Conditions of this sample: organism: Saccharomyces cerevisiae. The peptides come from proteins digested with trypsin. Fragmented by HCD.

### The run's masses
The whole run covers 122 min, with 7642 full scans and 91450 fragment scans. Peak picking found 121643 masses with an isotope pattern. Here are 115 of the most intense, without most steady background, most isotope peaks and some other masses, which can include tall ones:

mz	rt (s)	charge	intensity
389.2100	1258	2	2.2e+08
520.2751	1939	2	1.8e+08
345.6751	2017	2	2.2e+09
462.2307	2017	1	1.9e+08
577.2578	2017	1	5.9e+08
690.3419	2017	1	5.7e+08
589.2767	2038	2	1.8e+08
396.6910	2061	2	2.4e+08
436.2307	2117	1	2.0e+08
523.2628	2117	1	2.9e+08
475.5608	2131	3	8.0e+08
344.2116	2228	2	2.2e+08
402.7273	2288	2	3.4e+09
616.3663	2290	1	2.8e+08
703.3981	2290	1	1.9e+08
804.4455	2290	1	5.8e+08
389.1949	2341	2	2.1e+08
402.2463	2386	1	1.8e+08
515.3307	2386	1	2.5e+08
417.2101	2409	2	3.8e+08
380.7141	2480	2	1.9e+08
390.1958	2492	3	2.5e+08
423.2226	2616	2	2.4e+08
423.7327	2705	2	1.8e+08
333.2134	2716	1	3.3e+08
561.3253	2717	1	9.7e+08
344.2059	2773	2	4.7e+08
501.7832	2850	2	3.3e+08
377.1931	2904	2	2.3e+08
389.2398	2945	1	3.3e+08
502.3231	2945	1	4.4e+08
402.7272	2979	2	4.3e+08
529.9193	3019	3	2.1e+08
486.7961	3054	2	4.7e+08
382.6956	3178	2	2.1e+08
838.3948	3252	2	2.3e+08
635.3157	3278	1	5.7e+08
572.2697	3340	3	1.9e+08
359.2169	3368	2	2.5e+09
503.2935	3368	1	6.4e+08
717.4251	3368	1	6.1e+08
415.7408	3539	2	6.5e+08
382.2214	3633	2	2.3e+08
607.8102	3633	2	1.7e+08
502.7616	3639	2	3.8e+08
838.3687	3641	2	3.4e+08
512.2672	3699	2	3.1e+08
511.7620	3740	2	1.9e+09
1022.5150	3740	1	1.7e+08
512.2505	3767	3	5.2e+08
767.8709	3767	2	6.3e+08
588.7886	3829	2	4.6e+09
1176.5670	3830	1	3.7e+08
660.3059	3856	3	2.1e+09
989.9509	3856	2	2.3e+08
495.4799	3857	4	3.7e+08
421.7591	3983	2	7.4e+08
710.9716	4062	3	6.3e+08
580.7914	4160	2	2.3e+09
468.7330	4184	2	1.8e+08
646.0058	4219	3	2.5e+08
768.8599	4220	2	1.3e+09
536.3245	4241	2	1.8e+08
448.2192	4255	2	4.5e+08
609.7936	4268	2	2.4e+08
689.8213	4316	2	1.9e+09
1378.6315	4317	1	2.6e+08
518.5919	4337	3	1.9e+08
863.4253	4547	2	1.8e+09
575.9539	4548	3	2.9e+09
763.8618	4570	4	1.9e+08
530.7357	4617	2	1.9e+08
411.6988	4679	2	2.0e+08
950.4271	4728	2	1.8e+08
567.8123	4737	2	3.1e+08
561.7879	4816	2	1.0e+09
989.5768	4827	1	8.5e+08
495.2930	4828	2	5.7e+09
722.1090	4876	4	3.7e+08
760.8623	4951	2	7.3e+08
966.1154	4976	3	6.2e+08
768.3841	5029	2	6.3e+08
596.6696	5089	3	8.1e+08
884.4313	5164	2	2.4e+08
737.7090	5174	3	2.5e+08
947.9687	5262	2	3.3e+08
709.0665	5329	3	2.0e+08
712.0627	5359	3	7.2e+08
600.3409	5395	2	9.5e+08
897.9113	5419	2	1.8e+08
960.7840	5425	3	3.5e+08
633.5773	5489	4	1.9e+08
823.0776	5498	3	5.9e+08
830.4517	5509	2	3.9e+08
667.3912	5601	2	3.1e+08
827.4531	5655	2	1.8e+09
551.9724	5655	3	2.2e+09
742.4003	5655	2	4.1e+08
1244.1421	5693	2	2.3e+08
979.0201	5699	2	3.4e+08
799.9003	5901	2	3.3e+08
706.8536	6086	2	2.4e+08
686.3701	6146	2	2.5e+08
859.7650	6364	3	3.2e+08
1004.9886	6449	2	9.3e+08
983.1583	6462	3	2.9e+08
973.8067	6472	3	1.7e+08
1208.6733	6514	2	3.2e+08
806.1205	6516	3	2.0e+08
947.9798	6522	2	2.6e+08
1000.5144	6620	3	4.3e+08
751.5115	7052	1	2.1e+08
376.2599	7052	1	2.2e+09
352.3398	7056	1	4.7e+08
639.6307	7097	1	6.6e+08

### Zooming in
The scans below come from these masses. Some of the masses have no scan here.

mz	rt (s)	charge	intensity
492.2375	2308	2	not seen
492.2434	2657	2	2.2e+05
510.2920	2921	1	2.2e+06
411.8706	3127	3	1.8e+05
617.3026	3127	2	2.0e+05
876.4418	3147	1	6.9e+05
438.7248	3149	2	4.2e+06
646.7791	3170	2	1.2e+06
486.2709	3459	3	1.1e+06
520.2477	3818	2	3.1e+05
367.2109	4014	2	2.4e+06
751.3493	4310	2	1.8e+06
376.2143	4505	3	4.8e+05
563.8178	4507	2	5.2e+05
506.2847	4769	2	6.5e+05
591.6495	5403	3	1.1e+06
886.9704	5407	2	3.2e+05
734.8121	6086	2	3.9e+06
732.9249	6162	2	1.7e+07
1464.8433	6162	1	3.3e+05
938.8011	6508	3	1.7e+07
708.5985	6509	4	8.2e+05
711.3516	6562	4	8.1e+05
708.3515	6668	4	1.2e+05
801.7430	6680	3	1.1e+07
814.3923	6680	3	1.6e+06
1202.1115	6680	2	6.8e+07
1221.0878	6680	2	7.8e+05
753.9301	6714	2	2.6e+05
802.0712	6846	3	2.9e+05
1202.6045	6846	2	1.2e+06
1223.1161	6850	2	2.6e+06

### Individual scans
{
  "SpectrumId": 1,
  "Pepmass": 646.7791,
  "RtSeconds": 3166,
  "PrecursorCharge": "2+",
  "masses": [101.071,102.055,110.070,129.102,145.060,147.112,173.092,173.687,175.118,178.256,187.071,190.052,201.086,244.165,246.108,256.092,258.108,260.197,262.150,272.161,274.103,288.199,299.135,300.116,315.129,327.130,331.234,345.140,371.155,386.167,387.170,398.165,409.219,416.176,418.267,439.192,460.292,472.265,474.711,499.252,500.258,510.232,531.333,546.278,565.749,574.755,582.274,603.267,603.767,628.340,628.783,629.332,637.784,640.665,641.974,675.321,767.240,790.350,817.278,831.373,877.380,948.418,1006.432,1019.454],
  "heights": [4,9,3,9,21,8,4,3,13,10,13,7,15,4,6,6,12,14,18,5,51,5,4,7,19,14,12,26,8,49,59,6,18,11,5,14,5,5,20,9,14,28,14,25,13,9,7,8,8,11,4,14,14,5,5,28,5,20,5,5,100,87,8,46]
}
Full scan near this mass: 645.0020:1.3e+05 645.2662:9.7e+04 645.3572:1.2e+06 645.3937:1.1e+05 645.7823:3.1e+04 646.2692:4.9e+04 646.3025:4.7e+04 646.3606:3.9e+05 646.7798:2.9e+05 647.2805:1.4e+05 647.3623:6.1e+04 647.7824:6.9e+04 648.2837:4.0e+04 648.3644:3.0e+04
Fragment matches: y1 +R 175.118; y2 +S 262.150; y3 +F 409.219; y4 +H 546.278; y5 +E 675.321; y6 +D 790.350; y7 +S 877.380; y7^2+ 439.192; y8 +A 948.418; y8^2+ 474.711; y9 +A 1019.454; y9^2+ 510.232; y10^2+ +E 574.755; y11^2+ +G 603.267; b2 +SG 145.060; b3 +E 274.103; b4 +A 345.140; b5 +A 416.176; y10-18^2+ 565.749; b3-18 256.092; b4-18 327.130; b5-18 398.165; a3 246.108; EA-28 internal 173.092; GE internal 187.071; EA internal 201.086; GEA internal 258.108; Imm-E 102.055; Imm-H 110.070; y11^2+ M+1 603.767
Suggested sequence: SGEAASDEHFSR
Estimated probability: 99%
Other possibilities: n/a

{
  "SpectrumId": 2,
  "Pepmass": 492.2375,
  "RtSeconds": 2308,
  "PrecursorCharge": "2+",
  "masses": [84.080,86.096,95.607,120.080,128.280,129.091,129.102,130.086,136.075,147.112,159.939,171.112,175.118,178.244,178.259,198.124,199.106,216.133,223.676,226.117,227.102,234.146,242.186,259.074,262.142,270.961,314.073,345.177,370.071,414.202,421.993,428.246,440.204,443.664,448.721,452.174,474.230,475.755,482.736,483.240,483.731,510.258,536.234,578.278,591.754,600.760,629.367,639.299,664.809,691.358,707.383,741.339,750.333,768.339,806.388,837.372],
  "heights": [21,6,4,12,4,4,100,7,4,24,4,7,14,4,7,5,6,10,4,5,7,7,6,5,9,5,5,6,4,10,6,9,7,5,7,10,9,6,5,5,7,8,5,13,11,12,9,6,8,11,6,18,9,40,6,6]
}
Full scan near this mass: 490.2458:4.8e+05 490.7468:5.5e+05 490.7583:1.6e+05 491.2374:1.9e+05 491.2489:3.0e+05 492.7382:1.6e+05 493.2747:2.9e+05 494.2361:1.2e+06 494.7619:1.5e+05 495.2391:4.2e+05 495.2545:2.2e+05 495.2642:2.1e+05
Fragment matches: y1 +K 147.112; y2 +D 262.142; y4 +TF 510.258; y5 +E 639.299; y6 +E 768.339; y7^2+ +K 448.721; b2 +SK 216.133; b3 +E 345.177; b7 837.372; y1-18 129.102; y1-17 130.086; y6-18 750.333; y7-17^2+ 440.204; b2-18 198.124; b2-17 199.106; prec-18^2+ 483.240; prec-17^2+ 483.731; Imm-K-17 84.080; Imm-F 120.080
Suggested sequence: SKEETFDK
Estimated probability: 99%
Other possibilities: n/a

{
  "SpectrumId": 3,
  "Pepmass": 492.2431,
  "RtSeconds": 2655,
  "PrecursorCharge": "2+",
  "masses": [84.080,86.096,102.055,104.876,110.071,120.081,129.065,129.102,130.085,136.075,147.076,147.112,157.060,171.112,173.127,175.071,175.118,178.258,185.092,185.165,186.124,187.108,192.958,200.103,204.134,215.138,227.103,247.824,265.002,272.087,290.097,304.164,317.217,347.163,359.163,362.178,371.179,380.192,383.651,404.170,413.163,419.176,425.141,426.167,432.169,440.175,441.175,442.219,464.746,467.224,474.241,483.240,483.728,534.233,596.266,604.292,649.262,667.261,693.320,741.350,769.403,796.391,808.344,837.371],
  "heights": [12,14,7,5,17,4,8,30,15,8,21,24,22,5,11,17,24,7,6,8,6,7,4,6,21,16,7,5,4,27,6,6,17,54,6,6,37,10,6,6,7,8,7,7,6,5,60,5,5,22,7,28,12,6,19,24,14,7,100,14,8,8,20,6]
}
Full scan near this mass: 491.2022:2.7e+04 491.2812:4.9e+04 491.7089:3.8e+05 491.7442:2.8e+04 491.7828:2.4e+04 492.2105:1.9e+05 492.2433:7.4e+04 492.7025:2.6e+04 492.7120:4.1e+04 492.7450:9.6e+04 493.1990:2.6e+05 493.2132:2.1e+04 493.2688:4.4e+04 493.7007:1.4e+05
Fragment matches: y1 +K 147.112; y2 +G 204.134; y3 +I 317.217; y6 +GDD 604.292; y7 +H 741.350; y7^2+ 371.179; b3 +ELH 380.192; b6 +GDD 667.261; b8 +IG 837.371; y1-18 129.102; y1-17 130.085; y2-18 186.124; y2-17 187.108; b3-18 362.178; b5-18 534.233; b6-18 649.262; a1 102.055; a2 215.138; prec-18^2+ 483.240; prec-17^2+ 483.728; HGDD internal 425.141; Imm-K-17 84.080; Imm-L/I 86.096; Imm-H 110.071
Suggested sequence: ELHGDDIGK
Estimated probability: 99%
Other possibilities: n/a

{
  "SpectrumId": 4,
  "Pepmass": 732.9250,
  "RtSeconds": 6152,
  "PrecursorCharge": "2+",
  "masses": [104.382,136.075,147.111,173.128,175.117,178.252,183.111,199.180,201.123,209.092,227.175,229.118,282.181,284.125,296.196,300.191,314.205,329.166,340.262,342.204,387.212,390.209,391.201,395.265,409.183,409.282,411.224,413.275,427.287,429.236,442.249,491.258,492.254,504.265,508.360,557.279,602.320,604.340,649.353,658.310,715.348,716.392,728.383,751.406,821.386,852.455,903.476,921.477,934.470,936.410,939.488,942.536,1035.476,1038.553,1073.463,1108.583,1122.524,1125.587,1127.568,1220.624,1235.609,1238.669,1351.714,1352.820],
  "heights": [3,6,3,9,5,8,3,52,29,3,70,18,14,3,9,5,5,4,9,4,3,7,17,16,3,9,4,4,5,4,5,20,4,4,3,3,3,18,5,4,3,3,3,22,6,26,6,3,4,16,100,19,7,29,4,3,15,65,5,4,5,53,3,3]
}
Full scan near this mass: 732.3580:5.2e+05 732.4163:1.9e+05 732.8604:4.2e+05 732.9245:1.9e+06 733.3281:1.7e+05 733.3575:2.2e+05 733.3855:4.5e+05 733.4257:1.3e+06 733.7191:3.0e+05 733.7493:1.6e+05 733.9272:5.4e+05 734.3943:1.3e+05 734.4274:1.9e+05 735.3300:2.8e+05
Fragment matches: y1 +R 175.117; y3 +SQ 390.209; y4 +T 491.258; y5 +I 604.340; y6 +F 751.406; y7 +T 852.455; y8 +S 939.488; y9 +V 1038.553; y10 +S 1125.587; y11 +L 1238.669; b2 +IL 227.175; b3 +L 340.262; b4 +S 427.287; y8-18 921.477; b4-18 409.282; a2 199.180; LS-28 internal 173.128; LS-18 internal 183.111; LS internal 201.123; LSV-18 internal 282.181; LLS-18 internal 296.196; LSV internal 300.191; LLS internal 314.205; LLSV internal 413.275
Suggested sequence: ILLSVSTFITSQR
Estimated probability: 99%
Other possibilities: n/a

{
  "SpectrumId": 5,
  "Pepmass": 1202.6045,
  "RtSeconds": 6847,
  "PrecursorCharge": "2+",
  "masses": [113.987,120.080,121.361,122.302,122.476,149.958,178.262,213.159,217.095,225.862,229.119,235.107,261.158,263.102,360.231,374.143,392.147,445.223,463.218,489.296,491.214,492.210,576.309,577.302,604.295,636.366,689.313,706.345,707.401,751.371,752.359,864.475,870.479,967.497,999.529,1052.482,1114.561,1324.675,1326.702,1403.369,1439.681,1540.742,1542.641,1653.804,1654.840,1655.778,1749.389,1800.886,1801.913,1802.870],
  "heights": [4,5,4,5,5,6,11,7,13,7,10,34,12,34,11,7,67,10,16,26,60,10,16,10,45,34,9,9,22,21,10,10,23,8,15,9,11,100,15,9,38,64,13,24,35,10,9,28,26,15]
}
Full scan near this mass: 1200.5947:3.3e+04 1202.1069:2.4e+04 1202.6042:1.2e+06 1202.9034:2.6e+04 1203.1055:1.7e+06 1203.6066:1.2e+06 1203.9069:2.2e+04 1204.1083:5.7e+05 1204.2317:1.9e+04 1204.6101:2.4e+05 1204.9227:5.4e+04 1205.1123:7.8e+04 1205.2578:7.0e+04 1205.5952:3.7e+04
Fragment matches: y4 489.296; y5 +F 636.366; y6 +A 707.401; y7 +Y 870.479; y8 +E 999.529; y9 +D 1114.561; y11 +PI 1324.675; y12 +D 1439.681; y13 +T 1540.742; y14 +L 1653.804; y15 +F 1800.886; b2 +N(deam)F 263.102; b3 +E 392.147; b4 +V 491.214; b5 +L 604.295; b6 +F 751.371; a2 235.107; a4 463.218; VL internal 213.159; EV internal 229.119; LF internal 261.158; PIDEYA internal 689.313; Imm-F 120.080
Suggested sequence: N(deam)FEVLFLTDPIDEYAFTQLK
Estimated probability: 98%
Other possibilities: n/a

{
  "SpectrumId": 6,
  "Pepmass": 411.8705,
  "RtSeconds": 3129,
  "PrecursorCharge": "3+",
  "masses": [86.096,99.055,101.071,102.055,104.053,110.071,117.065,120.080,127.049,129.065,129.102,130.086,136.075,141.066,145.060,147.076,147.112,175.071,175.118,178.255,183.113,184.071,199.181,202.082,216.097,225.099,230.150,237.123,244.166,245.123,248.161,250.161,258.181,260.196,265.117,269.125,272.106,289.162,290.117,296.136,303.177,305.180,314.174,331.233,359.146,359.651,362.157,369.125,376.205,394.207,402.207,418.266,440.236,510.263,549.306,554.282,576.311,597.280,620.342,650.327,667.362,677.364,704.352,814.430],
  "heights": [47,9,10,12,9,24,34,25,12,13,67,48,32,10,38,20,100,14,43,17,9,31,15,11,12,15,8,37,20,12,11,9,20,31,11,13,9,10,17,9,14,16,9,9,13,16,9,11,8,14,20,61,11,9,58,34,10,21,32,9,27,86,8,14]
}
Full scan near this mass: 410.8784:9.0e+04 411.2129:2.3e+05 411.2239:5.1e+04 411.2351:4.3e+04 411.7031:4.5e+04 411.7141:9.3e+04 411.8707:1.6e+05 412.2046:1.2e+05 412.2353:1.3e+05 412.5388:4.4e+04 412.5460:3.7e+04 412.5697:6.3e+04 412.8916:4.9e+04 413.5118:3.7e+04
Fragment matches: y1 +R 175.118; y2 +Q 303.177; y3 +H 440.236; y4 +N 554.282; y5 +L 667.362; y6 +F 814.430; b2 +SS 175.071; a2 147.076; Imm-L/I 86.096; Imm-Q 101.071; Imm-H 110.071; Imm-F 120.080
Suggested sequence: SSSGTFLNHQR
Estimated probability: 99%
Other possibilities: n/a

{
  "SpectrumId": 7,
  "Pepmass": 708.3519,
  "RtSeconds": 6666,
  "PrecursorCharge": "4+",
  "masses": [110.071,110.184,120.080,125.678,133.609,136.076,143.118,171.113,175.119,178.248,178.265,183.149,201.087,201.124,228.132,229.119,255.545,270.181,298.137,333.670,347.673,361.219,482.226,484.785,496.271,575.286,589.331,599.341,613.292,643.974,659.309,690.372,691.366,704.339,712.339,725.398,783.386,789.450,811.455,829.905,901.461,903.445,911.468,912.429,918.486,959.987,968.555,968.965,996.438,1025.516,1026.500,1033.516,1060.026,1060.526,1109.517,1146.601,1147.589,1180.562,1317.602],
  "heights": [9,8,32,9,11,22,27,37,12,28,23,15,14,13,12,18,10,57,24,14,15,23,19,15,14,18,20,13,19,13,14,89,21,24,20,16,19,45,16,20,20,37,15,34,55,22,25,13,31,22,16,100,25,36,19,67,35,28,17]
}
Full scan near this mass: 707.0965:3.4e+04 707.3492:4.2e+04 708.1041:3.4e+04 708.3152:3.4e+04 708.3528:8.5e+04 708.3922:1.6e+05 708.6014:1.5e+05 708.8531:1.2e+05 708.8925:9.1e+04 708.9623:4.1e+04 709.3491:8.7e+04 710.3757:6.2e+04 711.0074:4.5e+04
Fragment matches: y1 +R 175.119; y5 575.286; y6 +E 704.339; y8 +YE 996.438; y9 +I 1109.517; y10 +A 1180.562; y11 +H 1317.602; y11^2+ 659.309; y14^2+ +LDI 829.905; y15^2+ +F 903.445; y16^2+ +L 959.987; y18^2+ +AE 1060.026; b6 712.339; b7 +A 783.386; b8 +E 912.429; b9 +L 1025.516; b5-18^2+ 298.137; b6-18^2+ 347.673; Imm-H 110.071; Imm-F 120.080; Imm-Y 136.076; y18^2+ M+1 1060.526
Suggested sequence: HLNM(ox)TVAELFLDIHAIYEEQQGSR
Estimated probability: 99%
Other possibilities: n/a
Likely interfering peptide: GIVLDEVTEVSVR [z=2] - b2 171.113; b3 270.181; y3 361.219; y5 589.331; y7 789.450; y8 918.486; y9 1033.516; y10 1146.601

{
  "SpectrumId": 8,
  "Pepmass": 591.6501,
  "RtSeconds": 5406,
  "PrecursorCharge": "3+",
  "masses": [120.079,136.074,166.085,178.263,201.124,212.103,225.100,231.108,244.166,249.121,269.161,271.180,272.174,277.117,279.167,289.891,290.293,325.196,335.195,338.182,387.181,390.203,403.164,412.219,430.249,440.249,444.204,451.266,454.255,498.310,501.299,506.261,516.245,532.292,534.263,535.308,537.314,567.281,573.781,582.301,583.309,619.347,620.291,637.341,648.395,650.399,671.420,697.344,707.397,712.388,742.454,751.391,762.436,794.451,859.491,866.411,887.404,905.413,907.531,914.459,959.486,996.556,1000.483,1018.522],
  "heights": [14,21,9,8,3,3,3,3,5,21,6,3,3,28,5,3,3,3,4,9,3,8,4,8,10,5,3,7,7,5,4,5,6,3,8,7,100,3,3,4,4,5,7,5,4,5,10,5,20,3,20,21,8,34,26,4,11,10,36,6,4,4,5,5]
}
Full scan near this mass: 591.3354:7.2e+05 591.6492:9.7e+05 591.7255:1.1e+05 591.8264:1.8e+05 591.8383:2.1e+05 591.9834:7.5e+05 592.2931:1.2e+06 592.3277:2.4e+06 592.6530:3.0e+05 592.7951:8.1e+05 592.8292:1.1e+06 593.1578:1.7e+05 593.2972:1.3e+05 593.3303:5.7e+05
Fragment matches: y3 +STK 335.195; y5 +TV 535.308; y6 +L 648.395; y7 +N 762.436; y8 +P 859.491; y8^2+ 430.249; b2 +SH 225.100; b3 +L 338.182; b4 +L 451.266; b5 +W 637.341; b6 +N 751.391; b7 +Y 914.459; b8^2+ +P 506.261; b5-18 619.347; Imm-Y 136.074
Suggested sequence: SHLLWNYPNLTVSTK
Estimated probability: 99%
Other possibilities: n/a

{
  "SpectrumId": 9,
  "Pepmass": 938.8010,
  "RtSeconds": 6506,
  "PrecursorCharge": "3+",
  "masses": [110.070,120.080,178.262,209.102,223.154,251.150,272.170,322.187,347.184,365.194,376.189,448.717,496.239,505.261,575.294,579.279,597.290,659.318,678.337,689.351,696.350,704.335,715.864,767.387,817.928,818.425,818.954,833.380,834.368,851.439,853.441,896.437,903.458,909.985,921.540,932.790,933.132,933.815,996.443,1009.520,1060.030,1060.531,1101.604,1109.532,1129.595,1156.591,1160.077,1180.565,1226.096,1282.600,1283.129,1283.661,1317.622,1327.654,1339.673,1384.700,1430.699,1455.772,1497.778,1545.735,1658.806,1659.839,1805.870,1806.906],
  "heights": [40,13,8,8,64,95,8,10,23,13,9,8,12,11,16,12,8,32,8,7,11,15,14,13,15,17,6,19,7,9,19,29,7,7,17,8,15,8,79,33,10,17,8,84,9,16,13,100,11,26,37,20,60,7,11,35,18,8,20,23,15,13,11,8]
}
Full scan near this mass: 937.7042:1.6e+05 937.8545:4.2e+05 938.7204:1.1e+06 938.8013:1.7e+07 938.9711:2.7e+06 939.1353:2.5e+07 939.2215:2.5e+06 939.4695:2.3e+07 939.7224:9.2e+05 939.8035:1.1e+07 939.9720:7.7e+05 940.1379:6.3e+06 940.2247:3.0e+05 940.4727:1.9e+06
Relative to scan 7, the neutral mass is about 16.00 Da lighter. Shared peaks include that scan's y6, y8, y9, y10, y11, y11^2+, y15^2+ and y18^2+. Shifted by that mass: that scan's b6 to 696.350, b7 to 767.387, b8 to 896.437, b9 to 1009.520.
Fragment matches: y5 575.294; y6 +E 704.335; y7 +E 833.380; y8 +Y 996.443; y9 +I 1109.532; y10 +A 1180.565; y11 +H 1317.622; y11^2+ 659.318; y12 +I 1430.699; y12^2+ 715.864; y13 +D 1545.735; y14 +L 1658.806; y15 +F 1805.870; y15^2+ 903.458; y18^2+ +AEL 1060.030; y20^2+ +TV 1160.077; b2 +HL 251.150; b3 +N 365.194; b4 +M 496.239; b5 +T 597.290; b6 +V 696.350; b7 +A 767.387; b8 +E 896.437; b8^2+ 448.717; b9 +L 1009.520; b9^2+ 505.261; b10 +F 1156.591; b12 +LD 1384.700; b13 +I 1497.778; b14^2+ +H 817.928; b15^2+ +A 853.441; b16^2+ +I 909.985; b3-18 347.184; b5-18 579.279; b6-18 678.337; a2 223.154; prec-18^3+ 932.790; prec-17^3+ 933.132; HA internal 209.102; IHA internal 322.187; FLD internal 376.189; Imm-H 110.070; Imm-F 120.080; b14^2+ M+1 818.425; y18^2+ M+1 1060.531
Suggested sequence: HLNMTVAELFLDIHAIYEEQQGSR
Estimated probability: 99%
Other possibilities: n/a

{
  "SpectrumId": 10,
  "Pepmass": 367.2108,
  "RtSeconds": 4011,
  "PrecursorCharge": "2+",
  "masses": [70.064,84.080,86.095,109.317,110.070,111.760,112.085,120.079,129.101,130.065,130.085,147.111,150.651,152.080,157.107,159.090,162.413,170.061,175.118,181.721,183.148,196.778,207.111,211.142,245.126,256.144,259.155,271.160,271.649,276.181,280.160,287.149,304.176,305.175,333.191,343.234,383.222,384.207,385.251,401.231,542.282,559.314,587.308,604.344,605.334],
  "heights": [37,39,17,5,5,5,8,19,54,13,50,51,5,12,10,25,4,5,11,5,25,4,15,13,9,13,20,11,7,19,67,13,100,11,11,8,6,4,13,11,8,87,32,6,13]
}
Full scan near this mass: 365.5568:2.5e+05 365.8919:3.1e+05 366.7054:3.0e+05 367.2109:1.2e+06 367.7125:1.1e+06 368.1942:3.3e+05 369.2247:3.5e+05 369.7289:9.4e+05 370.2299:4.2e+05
Fragment matches: no ion series assigned
Suggested sequence: none found

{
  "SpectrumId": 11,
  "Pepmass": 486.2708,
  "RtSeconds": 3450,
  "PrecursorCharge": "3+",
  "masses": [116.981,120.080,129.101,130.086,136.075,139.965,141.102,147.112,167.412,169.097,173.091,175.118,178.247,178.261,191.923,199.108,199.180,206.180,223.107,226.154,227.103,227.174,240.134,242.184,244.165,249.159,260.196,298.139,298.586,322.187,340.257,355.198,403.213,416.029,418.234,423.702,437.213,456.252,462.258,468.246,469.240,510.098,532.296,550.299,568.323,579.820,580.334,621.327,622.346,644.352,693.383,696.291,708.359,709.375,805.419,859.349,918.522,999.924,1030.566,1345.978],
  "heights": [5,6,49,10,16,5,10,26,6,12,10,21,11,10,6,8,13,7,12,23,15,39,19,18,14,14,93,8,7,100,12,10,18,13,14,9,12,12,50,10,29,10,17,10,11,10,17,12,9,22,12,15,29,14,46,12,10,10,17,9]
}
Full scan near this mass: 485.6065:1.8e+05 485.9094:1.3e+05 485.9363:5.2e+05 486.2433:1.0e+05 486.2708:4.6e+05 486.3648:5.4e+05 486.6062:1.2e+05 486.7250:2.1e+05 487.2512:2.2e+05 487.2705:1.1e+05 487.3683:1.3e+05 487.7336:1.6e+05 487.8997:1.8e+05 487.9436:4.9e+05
Fragment matches: y1 +R 175.118; y2 +F 322.187; y8 918.522; y13^2+ 693.383; b5 468.246; Imm-F 120.080
Suggested sequence: AGELPAMPGIVVFR
Estimated probability: 50%
Other possibilities: n/a

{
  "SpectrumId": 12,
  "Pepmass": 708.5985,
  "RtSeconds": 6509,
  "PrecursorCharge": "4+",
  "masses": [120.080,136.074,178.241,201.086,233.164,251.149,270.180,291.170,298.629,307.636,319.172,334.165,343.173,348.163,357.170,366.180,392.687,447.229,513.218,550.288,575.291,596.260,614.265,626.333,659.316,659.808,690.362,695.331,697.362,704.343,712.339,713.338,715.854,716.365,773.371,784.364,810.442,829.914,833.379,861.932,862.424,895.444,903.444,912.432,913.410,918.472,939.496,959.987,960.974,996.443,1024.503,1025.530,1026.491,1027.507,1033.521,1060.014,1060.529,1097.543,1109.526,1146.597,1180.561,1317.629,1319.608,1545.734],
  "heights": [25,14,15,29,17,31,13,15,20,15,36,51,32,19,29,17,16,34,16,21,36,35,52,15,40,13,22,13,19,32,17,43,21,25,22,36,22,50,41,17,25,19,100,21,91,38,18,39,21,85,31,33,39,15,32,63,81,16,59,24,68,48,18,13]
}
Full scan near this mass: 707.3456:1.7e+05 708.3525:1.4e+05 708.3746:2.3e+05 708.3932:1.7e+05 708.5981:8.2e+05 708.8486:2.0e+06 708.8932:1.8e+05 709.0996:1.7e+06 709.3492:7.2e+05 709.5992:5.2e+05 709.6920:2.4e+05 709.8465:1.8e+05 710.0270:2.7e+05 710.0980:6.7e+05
Compared with scan 7, the neutral mass is about 0.99 Da heavier. The peaks in common include scan 7's y9, y10, y11, y11^2+, y14^2+, y15^2+, y16^2+ and y18^2+. Moved by the same mass: that scan's b6 to 713.338, b7 to 784.364, b8 to 913.410, b9 to 1026.491.
Fragment matches: y3 +GSR 319.172; y4 +Q 447.229; y5 +Q 575.291; y6 +E 704.343; y7 +E 833.379; y8 +Y 996.443; y9 +I 1109.526; y10 +A 1180.561; y11 +H 1317.629; y11^2+ 659.316; y12^2+ +I 715.854; y13 +D 1545.734; y13^2+ 773.371; y14^2+ +L 829.914; y15^2+ +F 903.444; y16^2+ +L 959.987; y17^2+ +E 1024.503; y18^2+ +A 1060.014; b2 +HL 251.149; b3 +N(deam) 366.180; b4 +M(ox) 513.218; b5 +T 614.265; b5^2+ 307.636; b6 +V 713.338; b6^2+ 357.170; b7 +A 784.364; b7^2+ 392.687; b8 +E 913.410; b9 +L 1026.491; b15^2+ 861.932; b16^2+ +I 918.472; b3-18 348.163; b5-18 596.260; b5-18^2+ 298.629; b6-18 695.331; AE internal 201.086; Imm-F 120.080; Imm-Y 136.074
Suggested sequence: HLN(deam)M(ox)TVAELFLDIHAIYEEQQGSR
Estimated probability: 99%
Other possibilities: n/a

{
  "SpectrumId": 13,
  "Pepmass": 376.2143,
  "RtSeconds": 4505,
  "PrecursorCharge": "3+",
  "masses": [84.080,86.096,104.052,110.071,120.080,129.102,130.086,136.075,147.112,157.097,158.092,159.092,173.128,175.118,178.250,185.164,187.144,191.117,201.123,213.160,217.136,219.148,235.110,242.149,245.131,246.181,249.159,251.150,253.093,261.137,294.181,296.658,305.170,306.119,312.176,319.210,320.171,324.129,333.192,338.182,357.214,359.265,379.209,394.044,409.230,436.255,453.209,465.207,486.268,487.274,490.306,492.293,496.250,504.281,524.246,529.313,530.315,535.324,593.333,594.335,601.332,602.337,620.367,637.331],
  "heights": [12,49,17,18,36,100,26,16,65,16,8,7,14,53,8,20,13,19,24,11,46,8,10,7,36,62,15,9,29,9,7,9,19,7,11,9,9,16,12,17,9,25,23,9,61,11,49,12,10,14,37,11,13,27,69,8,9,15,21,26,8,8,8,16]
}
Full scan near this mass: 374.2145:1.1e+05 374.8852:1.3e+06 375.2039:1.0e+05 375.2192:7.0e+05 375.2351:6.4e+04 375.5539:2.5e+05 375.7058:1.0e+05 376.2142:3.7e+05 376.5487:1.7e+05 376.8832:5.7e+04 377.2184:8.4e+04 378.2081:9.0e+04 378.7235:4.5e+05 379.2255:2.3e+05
Fragment matches: y1 +K 147.112; y2 +V 246.181; y3 +I 359.265; y4 +M 490.306; b2 +SL 201.123; b3 +H 338.182; b4 +D 453.209; b5 +A 524.246; b6 +I 637.331; y1-18 129.102; y1-17 130.086; b3-18 320.171; a2 173.128; a5 496.250; HDA internal 324.129; Imm-K-17 84.080; Imm-L/I 86.096; Imm-M 104.052; Imm-H 110.071
Suggested sequence: SLHDAIMIVK
Estimated probability: 99%
Other possibilities: n/a

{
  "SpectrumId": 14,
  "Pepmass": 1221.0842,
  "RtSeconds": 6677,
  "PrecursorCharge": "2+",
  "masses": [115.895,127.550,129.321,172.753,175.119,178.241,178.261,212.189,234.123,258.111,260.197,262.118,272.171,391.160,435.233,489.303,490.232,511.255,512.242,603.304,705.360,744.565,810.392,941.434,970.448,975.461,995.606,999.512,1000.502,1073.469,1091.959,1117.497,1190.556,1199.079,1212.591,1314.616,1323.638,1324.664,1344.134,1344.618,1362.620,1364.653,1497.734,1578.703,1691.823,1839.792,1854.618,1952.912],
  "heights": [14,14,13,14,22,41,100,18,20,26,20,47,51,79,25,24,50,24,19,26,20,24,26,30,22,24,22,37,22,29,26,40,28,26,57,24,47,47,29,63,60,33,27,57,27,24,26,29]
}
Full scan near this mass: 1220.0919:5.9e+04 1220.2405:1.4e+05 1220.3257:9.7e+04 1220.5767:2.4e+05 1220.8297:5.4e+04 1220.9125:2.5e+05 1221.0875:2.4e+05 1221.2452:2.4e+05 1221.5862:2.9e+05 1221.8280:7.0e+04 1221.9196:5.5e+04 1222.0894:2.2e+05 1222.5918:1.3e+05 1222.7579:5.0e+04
Against scan 5, the neutral mass is about 36.96 Da heavier. Recurring here: that scan's y4, y8 and y11.
Fragment matches: y2 +LK 260.197; y4 +TQ 489.303; y8 999.512; y11 +PID 1324.664; y13 +TD(k) 1578.703; b2 +NF 262.118; b3 +E 391.160; b4 +V 490.232; b5 +L 603.304; b9 1117.497; a2 234.123; prec-17^2+ 1212.591
Suggested sequence: NFEVLFLTDPIDEYAFTQLK + a potassium ion in place of a proton (+37.956 Da) (site open)
Estimated probability: 90%
Other possibilities: n/a

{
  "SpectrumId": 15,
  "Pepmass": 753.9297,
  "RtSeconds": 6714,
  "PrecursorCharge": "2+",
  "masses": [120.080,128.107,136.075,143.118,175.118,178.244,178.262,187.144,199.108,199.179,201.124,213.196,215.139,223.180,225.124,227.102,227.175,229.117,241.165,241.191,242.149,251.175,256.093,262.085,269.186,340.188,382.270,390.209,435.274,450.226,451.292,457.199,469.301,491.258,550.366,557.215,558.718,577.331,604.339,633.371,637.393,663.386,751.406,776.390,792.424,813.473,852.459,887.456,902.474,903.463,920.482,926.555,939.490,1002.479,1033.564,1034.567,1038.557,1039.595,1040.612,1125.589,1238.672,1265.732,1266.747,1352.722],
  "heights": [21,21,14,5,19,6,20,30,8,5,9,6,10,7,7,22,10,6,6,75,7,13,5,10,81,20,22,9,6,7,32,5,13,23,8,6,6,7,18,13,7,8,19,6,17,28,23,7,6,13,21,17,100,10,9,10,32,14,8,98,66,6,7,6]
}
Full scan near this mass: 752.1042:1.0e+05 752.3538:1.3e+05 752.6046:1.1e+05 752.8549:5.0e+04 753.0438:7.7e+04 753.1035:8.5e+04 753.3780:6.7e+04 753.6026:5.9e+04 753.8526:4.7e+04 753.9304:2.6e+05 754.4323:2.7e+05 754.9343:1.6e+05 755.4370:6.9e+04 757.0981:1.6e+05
Relative to scan 4, the neutral mass is about 42.01 Da heavier. Shared peaks include that scan's y4, y5, y6, y7, y8, y9, y10 and y11. Moved by the same mass: that scan's b2 to 269.186, b3 to 382.270, b4 to 469.301.
Fragment matches: y1 +R 175.118; y3 +SQ 390.209; y4 +T 491.258; y5 +I 604.339; y6 +F 751.406; y7 +T 852.459; y8 +S 939.490; y9 +V 1038.557; y10 +S 1125.589; y11 +L 1238.672; b2 +(ac)-IL 269.186; b3 +L 382.270; b4 +S 469.301; b2-18 251.175; b4-18 451.292; b6-18 637.393; a1 128.107; a2 241.191; IT-28 internal 187.144; LL-28 internal 199.179; LS internal 201.124; IT internal 215.139; LL internal 227.175; Imm-F 120.080
Suggested sequence: (ac)-ILLSVSTFITSQR
Estimated probability: 85%
Other possibilities: n/a

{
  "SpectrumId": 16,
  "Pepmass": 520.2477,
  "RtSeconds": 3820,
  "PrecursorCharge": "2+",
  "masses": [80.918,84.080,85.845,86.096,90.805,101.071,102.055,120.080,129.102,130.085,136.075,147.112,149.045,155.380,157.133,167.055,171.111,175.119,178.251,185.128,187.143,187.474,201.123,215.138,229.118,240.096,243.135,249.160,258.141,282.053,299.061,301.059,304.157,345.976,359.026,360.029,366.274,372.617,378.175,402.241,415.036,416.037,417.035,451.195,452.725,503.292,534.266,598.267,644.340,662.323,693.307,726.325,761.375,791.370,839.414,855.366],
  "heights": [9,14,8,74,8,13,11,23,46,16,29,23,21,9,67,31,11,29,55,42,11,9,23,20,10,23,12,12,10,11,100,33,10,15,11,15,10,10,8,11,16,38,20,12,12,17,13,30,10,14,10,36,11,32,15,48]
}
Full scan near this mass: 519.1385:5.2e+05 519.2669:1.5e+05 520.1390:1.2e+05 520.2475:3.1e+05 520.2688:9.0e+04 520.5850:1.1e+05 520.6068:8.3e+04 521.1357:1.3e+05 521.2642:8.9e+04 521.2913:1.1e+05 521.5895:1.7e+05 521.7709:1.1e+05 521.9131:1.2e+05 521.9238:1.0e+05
Fragment matches: y1 +R 175.119; y2 +E 304.157; y3 +M(ox) 451.195; y4 +F 598.267; y5 +Q 726.325; y6 +E 855.366; b2 +AL 185.128; y4-64 534.266; y5-64 662.323; y6-64 791.370; a2 157.133; Imm-L/I 86.096; Imm-Q 101.071; Imm-E 102.055; Imm-F 120.080
Suggested sequence: ALEQFM(ox)ER
Estimated probability: 99%
Other possibilities: n/a

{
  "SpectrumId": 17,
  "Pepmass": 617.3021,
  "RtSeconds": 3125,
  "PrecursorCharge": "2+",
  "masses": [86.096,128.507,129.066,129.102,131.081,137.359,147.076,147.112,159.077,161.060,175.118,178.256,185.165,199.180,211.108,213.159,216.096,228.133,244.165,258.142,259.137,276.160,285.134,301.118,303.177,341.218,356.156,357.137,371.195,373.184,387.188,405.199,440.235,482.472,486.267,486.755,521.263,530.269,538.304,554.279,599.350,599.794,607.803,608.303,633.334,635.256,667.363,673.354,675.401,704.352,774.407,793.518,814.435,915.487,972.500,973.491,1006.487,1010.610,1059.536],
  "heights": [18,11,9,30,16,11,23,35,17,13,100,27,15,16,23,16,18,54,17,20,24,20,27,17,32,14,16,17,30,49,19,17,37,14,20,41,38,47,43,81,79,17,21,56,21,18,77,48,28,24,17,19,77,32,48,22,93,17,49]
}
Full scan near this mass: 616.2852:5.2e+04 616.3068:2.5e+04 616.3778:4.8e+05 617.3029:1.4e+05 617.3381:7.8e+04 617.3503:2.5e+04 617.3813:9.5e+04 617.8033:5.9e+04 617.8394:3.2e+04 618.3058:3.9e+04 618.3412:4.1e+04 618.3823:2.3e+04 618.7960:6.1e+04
The same neutral mass as scan 6, at another charge and at about the same time. The peaks in common include that scan's y1, y2, y3, y4, y5 and y6.
Fragment matches: y1 +R 175.118; y2 +Q 303.177; y3 +H 440.235; y4 +N 554.279; y5 +L 667.363; y6 +F 814.435; y7 +T 915.487; y8 +G 972.500; y8^2+ 486.755; y9 +S 1059.536; y9^2+ 530.269; y9-18^2+ 521.263; b4-18 301.118; a2 147.076; prec-18^2+ 608.303; GT-28 internal 131.081; GT internal 159.077; LN internal 228.133; Imm-L/I 86.096
Suggested sequence: SSSGTFLNHQR
Estimated probability: 99%
Other possibilities: n/a

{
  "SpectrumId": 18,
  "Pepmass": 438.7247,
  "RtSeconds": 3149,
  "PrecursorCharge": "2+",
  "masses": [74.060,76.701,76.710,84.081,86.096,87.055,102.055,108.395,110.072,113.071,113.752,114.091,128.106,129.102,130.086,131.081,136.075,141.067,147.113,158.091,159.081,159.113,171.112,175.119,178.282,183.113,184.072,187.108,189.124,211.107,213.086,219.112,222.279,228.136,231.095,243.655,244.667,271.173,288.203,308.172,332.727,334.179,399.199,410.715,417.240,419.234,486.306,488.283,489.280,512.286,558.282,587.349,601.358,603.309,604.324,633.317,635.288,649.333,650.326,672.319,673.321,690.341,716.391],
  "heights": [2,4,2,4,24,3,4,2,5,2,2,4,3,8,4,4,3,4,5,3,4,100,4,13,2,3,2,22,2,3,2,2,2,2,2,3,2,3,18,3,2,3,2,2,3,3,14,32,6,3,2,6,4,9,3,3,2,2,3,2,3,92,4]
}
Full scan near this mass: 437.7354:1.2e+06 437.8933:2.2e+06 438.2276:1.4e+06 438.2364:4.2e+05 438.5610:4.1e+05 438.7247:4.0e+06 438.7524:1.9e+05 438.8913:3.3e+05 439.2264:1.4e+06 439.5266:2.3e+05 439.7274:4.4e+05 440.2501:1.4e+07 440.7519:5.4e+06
Fragment matches: y1 +R 175.119; y2 +L 288.203; y4 +AE 488.283; y5 +D 603.309; y6 +S 690.341; b2 +SV 187.108; y1-17 158.091; y2-17 271.173; y6-17 673.321; a2 159.113; Imm-L/I 86.096; Imm-E 102.055
Suggested sequence: SVSDAELR
Estimated probability: 99%
Other possibilities: n/a

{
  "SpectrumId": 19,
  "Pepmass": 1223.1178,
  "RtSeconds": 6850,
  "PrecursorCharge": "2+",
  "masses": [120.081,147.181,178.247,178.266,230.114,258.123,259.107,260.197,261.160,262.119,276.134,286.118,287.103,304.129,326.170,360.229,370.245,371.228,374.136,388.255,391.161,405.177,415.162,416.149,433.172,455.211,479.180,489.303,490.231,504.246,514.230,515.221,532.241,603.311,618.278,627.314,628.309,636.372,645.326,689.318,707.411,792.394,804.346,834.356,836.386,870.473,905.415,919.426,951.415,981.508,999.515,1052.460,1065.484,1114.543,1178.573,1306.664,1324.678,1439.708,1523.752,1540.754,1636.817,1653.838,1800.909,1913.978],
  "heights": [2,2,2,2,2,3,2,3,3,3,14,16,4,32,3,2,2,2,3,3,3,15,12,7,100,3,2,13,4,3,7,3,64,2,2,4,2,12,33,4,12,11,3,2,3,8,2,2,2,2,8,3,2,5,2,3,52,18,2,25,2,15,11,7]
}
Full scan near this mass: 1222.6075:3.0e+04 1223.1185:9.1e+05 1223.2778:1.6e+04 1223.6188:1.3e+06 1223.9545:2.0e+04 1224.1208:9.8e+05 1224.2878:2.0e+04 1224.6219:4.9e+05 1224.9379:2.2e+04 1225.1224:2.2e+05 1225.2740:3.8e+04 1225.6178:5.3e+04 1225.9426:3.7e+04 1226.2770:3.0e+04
Relative to scan 14, the neutral mass is about 4.07 Da heavier. The peaks in common include that scan's y2, y4, y8 and y11.
Fragment matches: y2 +LK 260.197; y3 +Q 388.255; y4 +T 489.303; y5 +F 636.372; y6 +A 707.411; y7 +Y 870.473; y8 +E 999.515; y9 +D 1114.543; y11 +PI 1324.678; y12 +D 1439.708; y13 +T 1540.754; y14 +L 1653.838; y15 +F 1800.909; y16 +L 1913.978; b2 +(ac)-NF 304.129; b3 +E 433.172; b4 +V 532.241; b5 +L 645.326; b6 +F 792.394; y3-18 370.245; y3-17 371.228; y8-18 981.508; y11-18 1306.664; y14-17 1636.817; b2-18 286.118; b2-17 287.103; b3-18 415.162; b3-17 416.149; b4-18 514.230; b5-18 627.314; a2 276.134; a3 405.177; a4 504.246; TQ internal 230.114; LF internal 261.160; DPI internal 326.170; VLF internal 360.229; PIDE internal 455.211; DEYA internal 479.180; PIDEY internal 618.278; PIDEYA internal 689.318; Imm-F 120.081
Suggested sequence: (ac)-NFEVLFLTDPIDEYAFTQLK
Estimated probability: 50%
Other possibilities: n/a

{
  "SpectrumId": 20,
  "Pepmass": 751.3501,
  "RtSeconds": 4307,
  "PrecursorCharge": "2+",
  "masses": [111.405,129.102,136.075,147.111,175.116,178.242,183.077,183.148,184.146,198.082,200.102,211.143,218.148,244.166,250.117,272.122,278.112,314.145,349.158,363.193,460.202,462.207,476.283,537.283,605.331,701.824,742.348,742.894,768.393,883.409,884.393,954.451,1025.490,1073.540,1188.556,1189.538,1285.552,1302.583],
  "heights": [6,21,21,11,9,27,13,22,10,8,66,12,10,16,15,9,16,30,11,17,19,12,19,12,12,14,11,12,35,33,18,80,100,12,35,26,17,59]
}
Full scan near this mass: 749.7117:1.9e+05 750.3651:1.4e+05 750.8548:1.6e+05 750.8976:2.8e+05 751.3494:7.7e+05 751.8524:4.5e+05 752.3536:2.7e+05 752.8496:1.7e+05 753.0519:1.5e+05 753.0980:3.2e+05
Fragment matches: y1 +R 175.116; y3 +ST 363.193; y4 +L 476.283; y5 +E 605.331; y6 +Y 768.393; y7 +D 883.409; y8 +A 954.451; y9 +A 1025.490; y10 +Y 1188.556; y11 +N 1302.583; b2 +AQ 200.102; b3 +N 314.145; y11-17 1285.552; b2-17 183.077; prec-18^2+ 742.348; NY-28 internal 250.117; NY internal 278.112; Imm-Y 136.075
Suggested sequence: AQNYAADYELSTR
Estimated probability: 99%
Other possibilities: n/a

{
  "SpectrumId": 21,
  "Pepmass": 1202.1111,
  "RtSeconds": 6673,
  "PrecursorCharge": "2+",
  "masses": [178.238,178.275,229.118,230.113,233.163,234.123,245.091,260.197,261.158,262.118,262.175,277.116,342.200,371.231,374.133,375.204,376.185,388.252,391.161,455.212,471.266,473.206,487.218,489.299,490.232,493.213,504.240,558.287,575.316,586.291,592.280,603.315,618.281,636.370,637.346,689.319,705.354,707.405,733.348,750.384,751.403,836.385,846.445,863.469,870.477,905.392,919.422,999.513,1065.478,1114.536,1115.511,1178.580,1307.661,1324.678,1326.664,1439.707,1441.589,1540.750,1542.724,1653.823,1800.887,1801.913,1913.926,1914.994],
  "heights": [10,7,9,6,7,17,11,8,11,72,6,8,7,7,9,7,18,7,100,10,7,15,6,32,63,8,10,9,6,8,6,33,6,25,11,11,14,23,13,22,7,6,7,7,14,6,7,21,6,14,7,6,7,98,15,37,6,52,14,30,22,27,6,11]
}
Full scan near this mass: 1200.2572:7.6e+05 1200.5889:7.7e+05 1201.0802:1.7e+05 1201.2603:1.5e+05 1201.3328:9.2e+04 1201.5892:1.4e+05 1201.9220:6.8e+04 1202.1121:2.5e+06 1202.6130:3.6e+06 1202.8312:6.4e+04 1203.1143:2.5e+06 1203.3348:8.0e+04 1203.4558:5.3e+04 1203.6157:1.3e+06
Compared with scan 5, this peptide measures about 0.99 Da lighter. Recurring here: scan 5's y7, y8, y9, y11, y12, y13, y14 and y15. Moved by the same mass: that scan's b2 to 262.118, b3 to 391.161, b4 to 490.232, b5 to 603.315, b6 to 750.384.
Fragment matches: y2 +LK 260.197; y3 +Q 388.252; y4 +T 489.299; y5 +F 636.370; y6 +A 707.405; y7 +Y 870.477; y8 +E 999.513; y9 +D 1114.536; y11 +PI 1324.678; y12 +D 1439.707; y13 +T 1540.750; y14 +L 1653.823; y15 +F 1800.887; b2 +NF 262.118; b3 +E 391.161; b4 +V 490.232; b5 +L 603.315; b6 +F 750.384; b7 +L 863.469; y3-17 371.231; y11-17 1307.661; b2-17 245.091; b3-17 374.133; b4-17 473.206; b5-17 586.291; b6-17 733.348; b7-17 846.445; a2 234.123; a5 575.316; EV internal 229.118; TQ internal 230.113; LF-28 internal 233.163; LF internal 261.158; FE internal 277.116; EVL internal 342.200; FEV internal 376.185; PIDE internal 455.212
Suggested sequence: NFEVLFLTDPIDEYAFTQLK
Estimated probability: 99%
Other possibilities: n/a

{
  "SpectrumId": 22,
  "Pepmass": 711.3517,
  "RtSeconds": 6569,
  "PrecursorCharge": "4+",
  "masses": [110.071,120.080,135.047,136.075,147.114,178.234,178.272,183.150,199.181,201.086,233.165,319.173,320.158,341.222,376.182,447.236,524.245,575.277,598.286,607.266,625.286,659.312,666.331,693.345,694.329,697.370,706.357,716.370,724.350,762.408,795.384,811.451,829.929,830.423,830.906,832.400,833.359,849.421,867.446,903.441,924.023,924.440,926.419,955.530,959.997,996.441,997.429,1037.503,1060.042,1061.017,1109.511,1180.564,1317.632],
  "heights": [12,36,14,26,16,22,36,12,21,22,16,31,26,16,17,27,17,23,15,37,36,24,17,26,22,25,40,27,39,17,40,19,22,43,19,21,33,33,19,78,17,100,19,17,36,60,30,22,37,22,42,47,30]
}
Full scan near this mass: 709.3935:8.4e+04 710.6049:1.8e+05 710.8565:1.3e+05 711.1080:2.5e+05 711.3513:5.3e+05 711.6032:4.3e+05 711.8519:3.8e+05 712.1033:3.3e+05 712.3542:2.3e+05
Against scan 9, this peptide measures about 28.00 Da heavier. Recurring here: scan 9's y8, y9, y10, y11, y11^2+, y15^2+ and y18^2+. Shifted by that mass: scan 9's b5 to 625.286, b6 to 724.350, b7 to 795.384, b8 to 924.440, b9 to 1037.503.
Fragment matches: y3 +GSR 319.173; y4 +Q 447.236; y7 +EEQ 833.359; y8 +Y 996.441; y9 +I 1109.511; y10 +A 1180.564; y11 +H 1317.632; y11^2+ 659.312; y15^2+ 903.441; y16^2+ +L 959.997; y18^2+ +AE 1060.042; b5 625.286; b6 +V 724.350; b7 +A 795.384; b8 +E 924.440; b9 +L 1037.503; b15^2+ 867.446; b5-18 607.266; b18-18^2+ 1061.017; AE internal 201.086; Imm-H 110.071; Imm-F 120.080; Imm-Y 136.075
Suggested sequence: (fo)-HLNMTVAELFLDIHAIYEEQQGSR
Estimated probability: 70%
Other possibilities: HLNMT(fo)VAELFLDIHAIYEEQQGSR [10%]
Same sequence; the site is what is uncertain.

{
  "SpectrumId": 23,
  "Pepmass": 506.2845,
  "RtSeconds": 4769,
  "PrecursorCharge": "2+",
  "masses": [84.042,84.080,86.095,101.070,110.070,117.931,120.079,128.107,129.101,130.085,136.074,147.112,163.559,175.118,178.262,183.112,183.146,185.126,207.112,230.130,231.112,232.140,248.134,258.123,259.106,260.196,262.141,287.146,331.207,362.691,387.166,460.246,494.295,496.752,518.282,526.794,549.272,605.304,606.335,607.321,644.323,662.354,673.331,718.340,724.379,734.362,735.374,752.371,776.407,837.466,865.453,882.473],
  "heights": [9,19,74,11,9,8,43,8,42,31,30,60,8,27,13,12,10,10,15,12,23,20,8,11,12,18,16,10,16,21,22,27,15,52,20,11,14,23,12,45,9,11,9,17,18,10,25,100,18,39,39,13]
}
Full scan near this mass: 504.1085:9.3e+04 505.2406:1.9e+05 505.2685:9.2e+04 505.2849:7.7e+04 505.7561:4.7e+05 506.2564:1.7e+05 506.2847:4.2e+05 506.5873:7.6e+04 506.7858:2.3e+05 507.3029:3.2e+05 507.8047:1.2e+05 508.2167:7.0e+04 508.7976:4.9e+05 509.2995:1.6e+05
Fragment matches: y1 +K 147.112; y2 +I 260.196; y4 +SF 494.295; b5 605.304; b6 +F 752.371; b7 +I 865.453; y1-18 129.101; y1-17 130.085; b2-17 287.146; b6-18 734.362; a6 724.379; Imm-K-17 84.080; Imm-L/I 86.095; Imm-F 120.079
Suggested sequence: FRVDSFIK
Estimated probability: 70%
Other possibilities: n/a

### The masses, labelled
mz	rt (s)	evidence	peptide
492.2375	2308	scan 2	SKEETFDK
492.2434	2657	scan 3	ELHGDDIGK
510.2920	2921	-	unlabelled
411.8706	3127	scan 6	SSSGTFLNHQR
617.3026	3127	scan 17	SSSGTFLNHQR
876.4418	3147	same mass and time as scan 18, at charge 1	SVSDAELR
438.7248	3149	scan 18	SVSDAELR
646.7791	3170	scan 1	SGEAASDEHFSR
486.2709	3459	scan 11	AGELPAMPGIVVFR (uncertain)
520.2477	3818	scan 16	ALEQFM(ox)ER
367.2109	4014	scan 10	unlabelled
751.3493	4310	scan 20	AQNYAADYELSTR
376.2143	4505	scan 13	SLHDAIMIVK
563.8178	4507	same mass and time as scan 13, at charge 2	SLHDAIMIVK
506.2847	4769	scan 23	FRVDSFIK (uncertain)
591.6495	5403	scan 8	SHLLWNYPNLTVSTK
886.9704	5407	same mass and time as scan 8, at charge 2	SHLLWNYPNLTVSTK
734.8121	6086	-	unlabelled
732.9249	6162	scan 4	ILLSVSTFITSQR
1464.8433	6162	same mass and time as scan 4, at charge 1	ILLSVSTFITSQR
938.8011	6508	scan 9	HLNMTVAELFLDIHAIYEEQQGSR
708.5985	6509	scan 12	HLN(deam)M(ox)TVAELFLDIHAIYEEQQGSR
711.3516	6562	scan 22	(fo)-HLNMTVAELFLDIHAIYEEQQGSR (uncertain)
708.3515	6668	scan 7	HLNM(ox)TVAELFLDIHAIYEEQQGSR
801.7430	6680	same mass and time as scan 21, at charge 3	NFEVLFLTDPIDEYAFTQLK
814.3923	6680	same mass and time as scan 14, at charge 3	NFEVLFLTDPIDEYAFTQLK plus a potassium ion in place of a proton (+37.956 Da), site not determined
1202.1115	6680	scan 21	NFEVLFLTDPIDEYAFTQLK
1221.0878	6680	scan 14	NFEVLFLTDPIDEYAFTQLK with a potassium ion in place of a proton (+37.956 Da) (unlocalised)
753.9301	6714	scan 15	(ac)-ILLSVSTFITSQR
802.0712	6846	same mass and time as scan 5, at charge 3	N(deam)FEVLFLTDPIDEYAFTQLK
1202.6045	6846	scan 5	N(deam)FEVLFLTDPIDEYAFTQLK
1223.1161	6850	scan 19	(ac)-NFEVLFLTDPIDEYAFTQLK (uncertain)